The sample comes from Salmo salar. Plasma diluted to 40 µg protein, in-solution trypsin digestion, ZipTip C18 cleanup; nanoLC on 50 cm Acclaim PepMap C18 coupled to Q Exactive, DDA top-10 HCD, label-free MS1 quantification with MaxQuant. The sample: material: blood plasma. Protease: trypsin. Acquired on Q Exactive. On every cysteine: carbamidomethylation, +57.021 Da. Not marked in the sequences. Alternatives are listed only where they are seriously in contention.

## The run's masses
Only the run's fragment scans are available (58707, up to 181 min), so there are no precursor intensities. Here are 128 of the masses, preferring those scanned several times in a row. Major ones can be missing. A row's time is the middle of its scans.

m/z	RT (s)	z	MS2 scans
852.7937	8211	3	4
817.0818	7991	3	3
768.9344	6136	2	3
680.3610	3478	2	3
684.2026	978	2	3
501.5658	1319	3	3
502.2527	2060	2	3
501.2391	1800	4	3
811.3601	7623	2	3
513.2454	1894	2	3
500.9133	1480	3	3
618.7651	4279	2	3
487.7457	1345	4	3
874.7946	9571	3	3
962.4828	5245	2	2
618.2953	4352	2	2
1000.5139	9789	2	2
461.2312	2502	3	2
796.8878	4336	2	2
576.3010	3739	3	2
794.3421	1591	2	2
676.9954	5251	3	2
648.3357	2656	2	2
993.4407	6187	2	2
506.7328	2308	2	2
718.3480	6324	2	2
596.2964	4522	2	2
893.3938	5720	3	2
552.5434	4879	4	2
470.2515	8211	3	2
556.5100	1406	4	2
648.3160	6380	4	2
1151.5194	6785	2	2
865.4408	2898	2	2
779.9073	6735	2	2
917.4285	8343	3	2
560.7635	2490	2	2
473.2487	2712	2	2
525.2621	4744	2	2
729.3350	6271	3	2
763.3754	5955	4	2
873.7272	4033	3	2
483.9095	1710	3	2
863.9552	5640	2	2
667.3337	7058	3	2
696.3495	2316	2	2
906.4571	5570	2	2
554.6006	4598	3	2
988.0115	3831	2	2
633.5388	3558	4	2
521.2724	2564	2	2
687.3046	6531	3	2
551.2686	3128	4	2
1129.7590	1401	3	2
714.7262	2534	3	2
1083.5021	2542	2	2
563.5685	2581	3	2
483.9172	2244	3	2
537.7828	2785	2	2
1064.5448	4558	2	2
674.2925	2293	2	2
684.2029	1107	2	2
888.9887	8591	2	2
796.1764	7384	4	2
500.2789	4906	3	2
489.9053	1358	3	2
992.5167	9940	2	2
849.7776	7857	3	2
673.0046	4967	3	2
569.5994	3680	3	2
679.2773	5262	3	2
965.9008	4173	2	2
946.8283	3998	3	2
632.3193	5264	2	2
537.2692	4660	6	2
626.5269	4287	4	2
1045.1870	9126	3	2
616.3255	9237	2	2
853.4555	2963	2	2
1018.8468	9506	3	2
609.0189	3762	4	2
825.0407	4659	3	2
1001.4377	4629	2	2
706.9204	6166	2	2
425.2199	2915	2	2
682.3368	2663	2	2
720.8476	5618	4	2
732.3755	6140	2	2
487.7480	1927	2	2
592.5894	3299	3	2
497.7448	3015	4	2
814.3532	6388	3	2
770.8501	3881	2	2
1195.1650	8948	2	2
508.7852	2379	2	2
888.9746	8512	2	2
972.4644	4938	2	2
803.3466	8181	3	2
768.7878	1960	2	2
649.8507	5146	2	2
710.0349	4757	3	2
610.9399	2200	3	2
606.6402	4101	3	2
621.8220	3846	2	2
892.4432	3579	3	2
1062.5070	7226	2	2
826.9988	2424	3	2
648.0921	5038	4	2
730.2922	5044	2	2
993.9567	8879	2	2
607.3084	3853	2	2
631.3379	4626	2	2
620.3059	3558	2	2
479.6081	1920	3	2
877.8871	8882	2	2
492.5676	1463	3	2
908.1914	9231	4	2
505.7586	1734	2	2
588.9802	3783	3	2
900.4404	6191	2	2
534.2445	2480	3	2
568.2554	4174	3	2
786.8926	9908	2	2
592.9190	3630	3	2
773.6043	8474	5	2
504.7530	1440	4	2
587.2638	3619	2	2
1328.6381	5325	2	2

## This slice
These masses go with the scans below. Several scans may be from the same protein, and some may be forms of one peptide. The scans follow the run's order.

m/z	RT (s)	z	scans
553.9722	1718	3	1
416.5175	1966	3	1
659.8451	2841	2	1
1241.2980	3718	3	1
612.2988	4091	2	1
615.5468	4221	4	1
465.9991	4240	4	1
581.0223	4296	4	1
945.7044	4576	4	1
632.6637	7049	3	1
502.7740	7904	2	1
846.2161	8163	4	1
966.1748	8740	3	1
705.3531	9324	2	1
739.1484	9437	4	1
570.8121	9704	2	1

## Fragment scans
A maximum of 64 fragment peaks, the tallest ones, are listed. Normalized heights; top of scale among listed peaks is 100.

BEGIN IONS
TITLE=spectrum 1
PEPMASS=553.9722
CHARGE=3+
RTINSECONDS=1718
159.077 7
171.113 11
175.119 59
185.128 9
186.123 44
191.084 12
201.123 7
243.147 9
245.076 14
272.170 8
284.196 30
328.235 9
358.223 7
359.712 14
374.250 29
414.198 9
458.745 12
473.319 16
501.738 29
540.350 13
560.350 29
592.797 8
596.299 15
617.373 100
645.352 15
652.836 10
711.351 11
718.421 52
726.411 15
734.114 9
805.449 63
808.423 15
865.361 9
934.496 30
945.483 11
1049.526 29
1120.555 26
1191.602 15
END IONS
Peptide candidates: {"GKGILAADESTGSVAKR": "very high"}
Protein: Fructose-bisphosphate aldolase A (B5DGM7)
Fragment annotation: 617.373 (y6) | 805.449 (y8) | 175.119 (y1) | 718.421 (y7) | 186.123 (b2) | 284.196 (int(GIL)) | 934.496 (y9) | 1049.526 (y10) | 374.250 (y3) | 560.350 (y5) | 1120.555 (y11) | 473.319 (y4) | 1191.602 (y12) | 726.411 (b8) | 596.299 (y12(2+)) | 359.712 (y7(2+)) | 245.076 (int(DE)) | 540.350 (b6) | 458.745 (y9-H2O(2+)) | 171.113 (int(GI)) | 652.836 (y13(2+)) | 243.147 (b3) | 185.128 (int(LA)) | 272.170 (y5-NH3(2+)) | 159.077 (int(TG))

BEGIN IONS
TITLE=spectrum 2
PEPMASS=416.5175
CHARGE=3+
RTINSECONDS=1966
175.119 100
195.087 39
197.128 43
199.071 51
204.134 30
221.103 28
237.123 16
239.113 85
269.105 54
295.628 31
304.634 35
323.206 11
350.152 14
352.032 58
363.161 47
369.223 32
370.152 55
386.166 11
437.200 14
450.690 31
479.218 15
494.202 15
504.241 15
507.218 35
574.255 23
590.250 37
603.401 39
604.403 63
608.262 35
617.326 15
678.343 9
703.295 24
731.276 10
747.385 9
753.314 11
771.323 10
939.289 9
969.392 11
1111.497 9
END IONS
Peptide candidates: {"THMHTYESEI": "very high"}
Protein: LOW QUALITY PROTEIN: ectonucleotide pyrophosphatase/phosphodiesterase family member 2-like (LOC106597885, A0ABM3D1C0)
Fragment annotation: 239.113 (b2) | 370.152 (b3) | 590.250 (b5-H2O) | 507.218 (b4) | 608.262 (b5) | 304.634 (b5(2+)) | 450.690 (b7(2+)) | 295.628 (b5-H2O(2+)) | 221.103 (b2-H2O) | 494.202 (b8(2+)) | 479.218 (a4) | 386.166 (b6(2+)) | 753.314 (b6-H2O) | 969.392 (b8-H2O) | 771.323 (b6)

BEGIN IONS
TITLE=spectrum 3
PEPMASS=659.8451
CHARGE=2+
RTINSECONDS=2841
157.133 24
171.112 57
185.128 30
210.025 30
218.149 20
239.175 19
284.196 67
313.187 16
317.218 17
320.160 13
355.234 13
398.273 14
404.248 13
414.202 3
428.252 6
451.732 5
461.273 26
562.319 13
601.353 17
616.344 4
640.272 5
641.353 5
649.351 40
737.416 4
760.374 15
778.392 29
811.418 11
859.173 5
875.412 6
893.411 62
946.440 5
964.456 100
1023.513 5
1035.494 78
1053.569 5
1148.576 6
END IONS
Peptide candidates: {"GILAADESTGSVAK": "very high"}
Protein: Fructose-bisphosphate aldolase A (B5DGM7)
Fragment annotation: 964.456 (y10) | 1035.494 (y11) | 284.196 (b3) | 893.411 (y9) | 171.112 (b2) | 649.351 (y7) | 185.128 (int(LA)) | 778.392 (y8) | 461.273 (y5) | 157.133 (int(LA-CO)) | 218.149 (y2) | 317.218 (y3) | 355.234 (b4) | 404.248 (y4) | 562.319 (y6) | 1148.576 (y12) | 875.412 (y9-H2O) | 946.440 (y10-H2O)

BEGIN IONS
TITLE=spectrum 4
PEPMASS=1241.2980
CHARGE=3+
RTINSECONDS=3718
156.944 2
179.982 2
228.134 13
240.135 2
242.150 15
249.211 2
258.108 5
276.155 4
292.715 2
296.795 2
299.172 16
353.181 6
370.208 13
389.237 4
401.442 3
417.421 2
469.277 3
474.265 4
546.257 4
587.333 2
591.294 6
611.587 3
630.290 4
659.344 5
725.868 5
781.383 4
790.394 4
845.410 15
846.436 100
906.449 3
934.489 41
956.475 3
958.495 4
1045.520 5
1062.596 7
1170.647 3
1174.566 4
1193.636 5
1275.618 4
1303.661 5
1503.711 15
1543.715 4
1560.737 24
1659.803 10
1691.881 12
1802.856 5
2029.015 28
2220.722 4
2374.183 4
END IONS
Peptide candidates: not identified

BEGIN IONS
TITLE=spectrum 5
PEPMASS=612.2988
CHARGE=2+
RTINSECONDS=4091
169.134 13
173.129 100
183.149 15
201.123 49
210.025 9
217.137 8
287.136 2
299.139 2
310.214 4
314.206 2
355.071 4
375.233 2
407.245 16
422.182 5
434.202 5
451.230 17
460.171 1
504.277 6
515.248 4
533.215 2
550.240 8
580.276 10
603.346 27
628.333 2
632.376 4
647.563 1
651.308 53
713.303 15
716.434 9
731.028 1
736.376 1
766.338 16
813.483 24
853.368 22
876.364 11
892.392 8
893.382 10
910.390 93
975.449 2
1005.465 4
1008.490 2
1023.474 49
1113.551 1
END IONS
Peptide candidates: {"SLLGSDAEFER": "very high"}
Protein: Angiotensinogen (ANGT, B5X4A7)
Fragment annotation: 173.129 (a2) | 910.390 (y8) | 651.308 (y5) | 201.123 (b2) | 1023.474 (y9) | 853.368 (y7) | 451.230 (y3) | 766.338 (y6) | 580.276 (y4) | 434.202 (y3-NH3) | 1005.465 (y9-H2O) | 287.136 (y2-NH3) | 314.206 (b3)

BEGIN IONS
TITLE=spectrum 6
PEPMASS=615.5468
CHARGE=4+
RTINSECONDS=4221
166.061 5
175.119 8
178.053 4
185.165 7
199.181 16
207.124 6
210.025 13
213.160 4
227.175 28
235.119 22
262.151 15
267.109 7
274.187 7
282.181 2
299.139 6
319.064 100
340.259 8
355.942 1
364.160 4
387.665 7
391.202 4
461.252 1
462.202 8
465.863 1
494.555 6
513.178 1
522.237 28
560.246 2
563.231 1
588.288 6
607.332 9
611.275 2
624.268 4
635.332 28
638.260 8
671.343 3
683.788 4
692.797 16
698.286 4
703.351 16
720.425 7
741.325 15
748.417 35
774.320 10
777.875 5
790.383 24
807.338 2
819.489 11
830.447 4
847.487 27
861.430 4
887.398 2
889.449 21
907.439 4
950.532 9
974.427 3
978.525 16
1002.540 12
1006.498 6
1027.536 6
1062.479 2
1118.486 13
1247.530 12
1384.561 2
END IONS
Peptide candidates: {"RAYMLLVMPHEGSSLHDMESR": "very high"}
Protein: Angiotensinogen (ANGT, B5X4A7)
Fragment annotation: 748.417 (b6) | 227.175 (int(LL)) | 522.237 (y4) | 635.332 (b5) | 847.487 (b7) | 235.119 (int(PH)) | 199.181 (int(LL-CO)) | 978.525 (b8) | 692.797 (y12(2+)) | 262.151 (y2) | 741.325 (y13(2+)) | 1118.486 (y10) | 1247.530 (y11) | 819.489 (a7) | 774.320 (y6) | 950.532 (a8) | 175.119 (y1) | 462.202 (y12(3+)) | 387.665 (y6(2+)) | 720.425 (a6) | 267.109 (int(HE)) | 185.165 (int(LV-CO)) | 494.555 (y13(3+)) | 207.124 (int(PH-CO)) | 777.875 (b14-H2O(2+)) | 624.268 (y11(2+)) | 830.447 (b7-NH3) | 683.788 (y12-H2O(2+)) | 364.160 (int(PHE)) | 213.160 (int(LV)) | 671.343 (b11(2+)) | 974.427 (y8) | 887.398 (y7) | 513.178 (int(HDME))

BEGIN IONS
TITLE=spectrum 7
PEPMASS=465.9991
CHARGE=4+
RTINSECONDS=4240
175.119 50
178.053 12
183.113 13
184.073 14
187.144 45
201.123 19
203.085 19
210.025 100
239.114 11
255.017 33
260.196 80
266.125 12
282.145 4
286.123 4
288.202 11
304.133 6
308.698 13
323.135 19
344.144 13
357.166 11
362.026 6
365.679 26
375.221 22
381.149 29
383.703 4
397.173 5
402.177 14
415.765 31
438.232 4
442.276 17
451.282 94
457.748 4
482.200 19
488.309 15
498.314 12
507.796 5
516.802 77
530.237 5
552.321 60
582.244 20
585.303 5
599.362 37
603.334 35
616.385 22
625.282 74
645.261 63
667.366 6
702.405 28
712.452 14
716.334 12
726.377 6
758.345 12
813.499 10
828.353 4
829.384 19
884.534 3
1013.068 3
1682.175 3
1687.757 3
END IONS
Peptide candidates: {"YTHQDIAMATITALRR": "very high"}
Protein: a variant or close relative of Fructose-bisphosphate aldolase A (B5DGM7)
Fragment annotation: 451.282 (y8(2+)) | 516.802 (y9(2+)) | 645.261 (b5) | 552.321 (y10(2+)) | 175.119 (y1) | 599.362 (y5-NH3) | 415.765 (y7(2+)) | 381.149 (int(HQD)) | 616.385 (y5) | 203.085 (int(AM)) | 482.200 (int(THQD)) | 829.384 (b7) | 323.135 (b5(2+)) | 442.276 (y8-H2O(2+)) | 402.177 (b3) | 712.452 (y6-NH3) | 308.698 (y5(2+)) | 266.125 (int(HQ)) | 758.345 (b6) | 498.314 (y4-NH3) | 239.114 (int(TH)) | 813.499 (y7-NH3) | 304.133 (int(MAT)) | 507.796 (y9-H2O(2+)) | 530.237 (b4) | 286.123 (int(MAT-H2O)) | 884.534 (y8-NH3)

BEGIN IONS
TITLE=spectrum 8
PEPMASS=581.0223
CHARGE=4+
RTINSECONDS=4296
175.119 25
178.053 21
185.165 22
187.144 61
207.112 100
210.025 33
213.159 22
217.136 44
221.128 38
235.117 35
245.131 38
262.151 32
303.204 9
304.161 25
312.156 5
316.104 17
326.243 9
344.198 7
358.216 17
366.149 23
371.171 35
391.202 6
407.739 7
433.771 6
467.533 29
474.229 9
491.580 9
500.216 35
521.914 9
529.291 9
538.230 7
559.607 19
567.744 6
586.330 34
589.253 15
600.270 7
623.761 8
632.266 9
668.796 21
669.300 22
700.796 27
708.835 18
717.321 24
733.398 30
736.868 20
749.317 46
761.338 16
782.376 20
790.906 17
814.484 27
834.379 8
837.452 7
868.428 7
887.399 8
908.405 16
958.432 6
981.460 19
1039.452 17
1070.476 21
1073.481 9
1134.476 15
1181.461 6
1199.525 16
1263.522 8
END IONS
Peptide candidates: {"AYMLLVMPHEGSSLHDM(+15.99)ESR with an M+2 precursor": "high"}
Protein: Angiotensinogen (ANGT, B5X4A7)
Fragment annotation: 207.112 (a2) | 749.317 (y13(2+)) | 262.151 (y2) | 467.533 (y12(3+)) | 700.796 (y12(2+)) | 175.119 (y1) | 717.321 (y13-CH4SO(2+)) | 366.149 (b3) | 669.300 (y12-CH4SO(2+) iso1) | 668.796 (y12-CH4SO(2+)) | 708.835 (b13(2+)) | 358.216 (int(MLL)) | 1199.525 (y11-CH4SO) | 1134.476 (y10) | 589.253 (y5-CH4SO) | 326.243 (int(LLV)) | 632.266 (y11(2+)) | 474.229 (y4-CH4SO) | 1263.522 (y11) | 600.270 (y11-CH4SO(2+)) | 538.230 (y4) | 344.198 (int(LVM)) | 567.744 (y10(2+))

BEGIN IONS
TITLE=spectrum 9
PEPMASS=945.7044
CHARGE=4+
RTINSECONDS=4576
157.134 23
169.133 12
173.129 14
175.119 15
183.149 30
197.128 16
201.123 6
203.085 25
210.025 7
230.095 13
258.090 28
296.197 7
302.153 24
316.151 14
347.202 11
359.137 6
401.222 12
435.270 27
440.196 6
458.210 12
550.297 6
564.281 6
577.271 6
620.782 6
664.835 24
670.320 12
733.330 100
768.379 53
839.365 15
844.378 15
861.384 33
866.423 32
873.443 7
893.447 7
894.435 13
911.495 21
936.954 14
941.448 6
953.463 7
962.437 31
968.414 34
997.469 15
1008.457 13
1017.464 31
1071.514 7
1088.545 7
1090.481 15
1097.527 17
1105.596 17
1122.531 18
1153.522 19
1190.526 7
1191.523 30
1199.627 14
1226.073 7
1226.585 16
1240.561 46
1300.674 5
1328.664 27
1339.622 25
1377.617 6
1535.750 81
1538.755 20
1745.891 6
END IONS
Peptide candidates: unassigned

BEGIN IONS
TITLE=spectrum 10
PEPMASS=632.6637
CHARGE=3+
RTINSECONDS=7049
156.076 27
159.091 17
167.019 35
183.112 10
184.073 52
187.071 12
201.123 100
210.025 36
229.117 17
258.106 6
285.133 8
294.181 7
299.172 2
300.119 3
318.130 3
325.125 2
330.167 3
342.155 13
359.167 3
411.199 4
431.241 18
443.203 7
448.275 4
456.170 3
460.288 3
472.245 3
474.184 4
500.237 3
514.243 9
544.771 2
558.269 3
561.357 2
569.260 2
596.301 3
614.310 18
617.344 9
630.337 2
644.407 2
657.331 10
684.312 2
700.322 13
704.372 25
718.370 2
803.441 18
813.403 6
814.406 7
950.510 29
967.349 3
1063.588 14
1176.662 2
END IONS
Peptide candidates: {"DLSSTTDLLFVSSVHFK": "very high"}
Protein: Angiotensinogen (ANGT, B5X4A7)
Fragment annotation: 201.123 (a2) | 950.510 (y8) | 704.372 (y6) | 803.441 (y7) | 431.241 (y3) | 229.117 (b2) | 1063.588 (y9) | 617.344 (y5) | 285.133 (int(HF)) | 294.181 (y2) | 411.199 (int(SSVH)) | 318.130 (int(TTD)) | 330.167 (int(TDL)) | 300.119 (int(TTD-H2O)) | 1176.662 (y10)

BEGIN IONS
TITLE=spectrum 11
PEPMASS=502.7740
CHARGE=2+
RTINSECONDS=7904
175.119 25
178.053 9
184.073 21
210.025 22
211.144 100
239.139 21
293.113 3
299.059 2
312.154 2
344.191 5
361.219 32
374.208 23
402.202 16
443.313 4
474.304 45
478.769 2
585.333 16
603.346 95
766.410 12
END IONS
Peptide candidates: {"VTSNEISVR": "high"}
Protein: LOW QUALITY PROTEIN: dynein axonemal heavy chain 6 (LOC106611348, A0ABM3FC77)
Fragment annotation: 603.346 (y5) | 474.304 (y4) | 361.219 (y3) | 175.119 (y1) | 585.333 (y5-H2O) | 402.202 (b4) | 344.191 (y3-NH3)

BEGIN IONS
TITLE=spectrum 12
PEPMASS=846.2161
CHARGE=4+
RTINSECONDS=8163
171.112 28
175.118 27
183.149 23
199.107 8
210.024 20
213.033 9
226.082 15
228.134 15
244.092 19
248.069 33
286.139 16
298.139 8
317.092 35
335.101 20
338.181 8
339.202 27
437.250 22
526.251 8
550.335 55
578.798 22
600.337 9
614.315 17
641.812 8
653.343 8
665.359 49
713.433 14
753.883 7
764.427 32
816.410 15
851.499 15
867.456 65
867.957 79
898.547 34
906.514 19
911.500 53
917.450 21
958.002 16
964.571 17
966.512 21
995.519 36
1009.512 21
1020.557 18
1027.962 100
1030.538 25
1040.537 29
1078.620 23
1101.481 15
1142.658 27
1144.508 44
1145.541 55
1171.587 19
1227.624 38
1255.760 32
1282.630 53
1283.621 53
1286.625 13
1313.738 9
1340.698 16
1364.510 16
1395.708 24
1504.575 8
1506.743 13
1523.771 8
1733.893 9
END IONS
Peptide candidates: {"FTVNRPFFFAIVEGNSNAILMLGKIRNPTL with an M+2 precursor": "high"}
Protein: Angiotensinogen (ANGT, B5X4A7)
Fragment annotation: 1227.624 (b10) | 898.547 (y8) | 1255.760 (y11) | 1142.658 (y10) | 578.798 (b9(2+)) | 1009.512 (b8) | 906.514 (y17(2+)) | 1020.557 (y19(2+)) | 614.315 (b10(2+)) | 1340.698 (b11) | 713.433 (y6) | 600.337 (y5)

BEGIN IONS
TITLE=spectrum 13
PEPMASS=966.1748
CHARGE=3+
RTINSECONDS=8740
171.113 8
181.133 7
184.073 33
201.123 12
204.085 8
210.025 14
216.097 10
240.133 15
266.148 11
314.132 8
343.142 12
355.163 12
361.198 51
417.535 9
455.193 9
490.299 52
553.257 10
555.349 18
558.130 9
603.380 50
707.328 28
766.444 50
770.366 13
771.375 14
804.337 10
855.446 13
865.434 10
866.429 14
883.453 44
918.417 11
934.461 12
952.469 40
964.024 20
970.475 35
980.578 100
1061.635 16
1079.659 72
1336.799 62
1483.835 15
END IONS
Peptide candidates: {"(-17.03)-QKDSNTLLSPMNTFGSLVTLYLGASKK": "high"}
Protein: Angiotensinogen (ANGT, B5X4A7)
Fragment annotation: 980.578 (y9) | 1079.659 (y10) | 1336.799 (y13) | 490.299 (y5) | 766.444 (y7) | 603.380 (y6) | 883.453 (b8) | 952.469 (b9-H2O) | 970.475 (b9) | 707.328 (b13(2+)) | 964.024 (y18(2+)) | 1061.635 (y10-H2O) | 1483.835 (y14) | 240.133 (b2) | 866.429 (b8-NH3) | 770.366 (b7) | 343.142 (int(PMN)) | 201.123 (int(LS)) | 355.163 (b3) | 216.097 (int(NT)) | 865.434 (b8-H2O) | 171.113 (int(LG))

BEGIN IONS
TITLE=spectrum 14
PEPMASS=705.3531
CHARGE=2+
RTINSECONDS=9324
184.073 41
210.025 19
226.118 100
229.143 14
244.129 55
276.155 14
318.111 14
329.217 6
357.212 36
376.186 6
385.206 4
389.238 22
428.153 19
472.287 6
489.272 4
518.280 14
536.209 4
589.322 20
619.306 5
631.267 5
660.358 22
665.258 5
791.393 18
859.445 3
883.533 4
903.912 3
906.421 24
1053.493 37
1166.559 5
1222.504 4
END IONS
Peptide candidates: {"(+43.01)-SLLFDMAAEIEK": "high"}
Protein: Angiotensinogen (ANGT, B5X4A7)
Fragment annotation: 226.118 (b2-H2O) | 244.129 (b2) | 1053.493 (y9) | 357.212 (b3) | 906.421 (y8) | 660.358 (y6) | 389.238 (y3) | 589.322 (y5) | 791.393 (y7) | 518.280 (y4) | 276.155 (y2) | 318.111 (int(DMA)) | 329.217 (a3) | 376.186 (int(LFD)) | 619.306 (b5) | 385.206 (int(AAEI)) | 489.272 (int(LLFD))

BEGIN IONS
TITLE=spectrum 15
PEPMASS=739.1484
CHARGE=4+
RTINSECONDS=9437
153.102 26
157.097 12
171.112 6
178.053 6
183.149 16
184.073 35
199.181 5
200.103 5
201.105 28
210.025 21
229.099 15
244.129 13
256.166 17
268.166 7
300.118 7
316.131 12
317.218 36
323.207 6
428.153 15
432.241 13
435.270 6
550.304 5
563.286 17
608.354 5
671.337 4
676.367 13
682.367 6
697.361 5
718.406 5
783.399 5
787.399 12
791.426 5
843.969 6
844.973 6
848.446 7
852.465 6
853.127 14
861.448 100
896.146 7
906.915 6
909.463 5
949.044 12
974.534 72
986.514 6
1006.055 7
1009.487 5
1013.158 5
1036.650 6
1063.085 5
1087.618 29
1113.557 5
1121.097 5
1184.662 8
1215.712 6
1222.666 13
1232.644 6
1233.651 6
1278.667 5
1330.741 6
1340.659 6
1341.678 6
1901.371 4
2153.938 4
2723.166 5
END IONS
Peptide candidates: {"LGPMSTELNNPLKDIDKIIGQLMDGLK": "very high"}
Protein: LOW QUALITY PROTEIN: ectonucleotide pyrophosphatase/phosphodiesterase family member 2-like (LOC106597885, A0ABM3D1C0)
Fragment annotation: 861.448 (y8) | 974.534 (y9) | 317.218 (y3) | 1087.618 (y10) | 201.105 (int(PM-CO)) | 153.102 (b2-H2O) | 563.286 (y5) | 229.099 (int(PM)) | 244.129 (int(KD)) | 676.367 (y6) | 432.241 (y4) | 787.399 (y7-NH3) | 316.131 (int(PMS)) | 949.044 (y17(2+)) | 268.166 (b3) | 896.146 (y24(3+)) | 1006.055 (y18(2+)) | 1330.741 (y12) | 843.969 (y15(2+)) | 171.112 (b2) | 852.465 (y23(3+)) | 1215.712 (y11) | 1063.085 (y19(2+)) | 608.354 (y11(2+))

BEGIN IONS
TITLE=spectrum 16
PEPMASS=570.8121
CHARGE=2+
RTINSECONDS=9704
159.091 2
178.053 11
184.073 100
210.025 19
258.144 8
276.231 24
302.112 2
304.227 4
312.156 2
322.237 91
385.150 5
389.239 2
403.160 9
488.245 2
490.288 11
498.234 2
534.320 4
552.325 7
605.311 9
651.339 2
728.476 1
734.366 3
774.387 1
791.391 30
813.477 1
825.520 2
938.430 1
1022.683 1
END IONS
Peptide candidates: {"RPHVDEFLK": "high"}
Protein: protein-serine/threonine phosphatase (LOC106575604, A0A1S3MWW2)
Fragment annotation: 490.288 (b4) | 605.311 (b5) | 734.366 (b6) | 651.339 (y5)

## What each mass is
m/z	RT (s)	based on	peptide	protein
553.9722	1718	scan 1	GKGILAADESTGSVAKR	Fructose-bisphosphate aldolase A (B5DGM7)
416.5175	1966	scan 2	THMHTYESEI	LOW QUALITY PROTEIN: ectonucleotide pyrophosphatase/phosphodiesterase family member 2-like (A0ABM3D1C0)
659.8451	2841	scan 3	GILAADESTGSVAK	Fructose-bisphosphate aldolase A (B5DGM7)
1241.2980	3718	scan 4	unassigned	-
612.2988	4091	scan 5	SLLGSDAEFER	ANGT
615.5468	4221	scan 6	RAYMLLVMPHEGSSLHDMESR	ANGT
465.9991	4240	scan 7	YTHQDIAMATITALRR	a variant or close relative of Fructose-bisphosphate aldolase A (B5DGM7)
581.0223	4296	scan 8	AYMLLVMPHEGSSLHDM(+15.99)ESR with an M+2 precursor	ANGT
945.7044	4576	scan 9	unassigned	-
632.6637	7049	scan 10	DLSSTTDLLFVSSVHFK	ANGT
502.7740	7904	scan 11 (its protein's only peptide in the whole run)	VTSNEISVR	LOW QUALITY PROTEIN: dynein axonemal heavy chain 6 (A0ABM3FC77) (rests on one peptide)
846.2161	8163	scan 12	FTVNRPFFFAIVEGNSNAILMLGKIRNPTL with an M+2 precursor	ANGT
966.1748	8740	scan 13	(-17.03)-QKDSNTLLSPMNTFGSLVTLYLGASKK	ANGT
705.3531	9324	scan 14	(+43.01)-SLLFDMAAEIEK	ANGT
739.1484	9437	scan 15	LGPMSTELNNPLKDIDKIIGQLMDGLK	LOW QUALITY PROTEIN: ectonucleotide pyrophosphatase/phosphodiesterase family member 2-like (A0ABM3D1C0)
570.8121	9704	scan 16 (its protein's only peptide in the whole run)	RPHVDEFLK	protein-serine/threonine phosphatase (A0A1S3MWW2) (rests on one peptide)

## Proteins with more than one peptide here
- Scans 1, 3 and 7: 3 peptides of Fructose-bisphosphate aldolase A (B5DGM7) or of its close relatives.
- Scans 2 and 15: 2 peptides of LOW QUALITY PROTEIN: ectonucleotide pyrophosphatase/phosphodiesterase family member 2-like (LOC106597885, A0ABM3D1C0). These scans cover residues 318-344 and 878-887 of its 887 residues.
- Scans 5, 6, 8, 10, 12, 13 and 14: 7 peptides of Angiotensinogen (ANGT, B5X4A7). These scans cover residues 104-130, 241-257, 313-333, 368-390 and 430-459 of its 459 residues.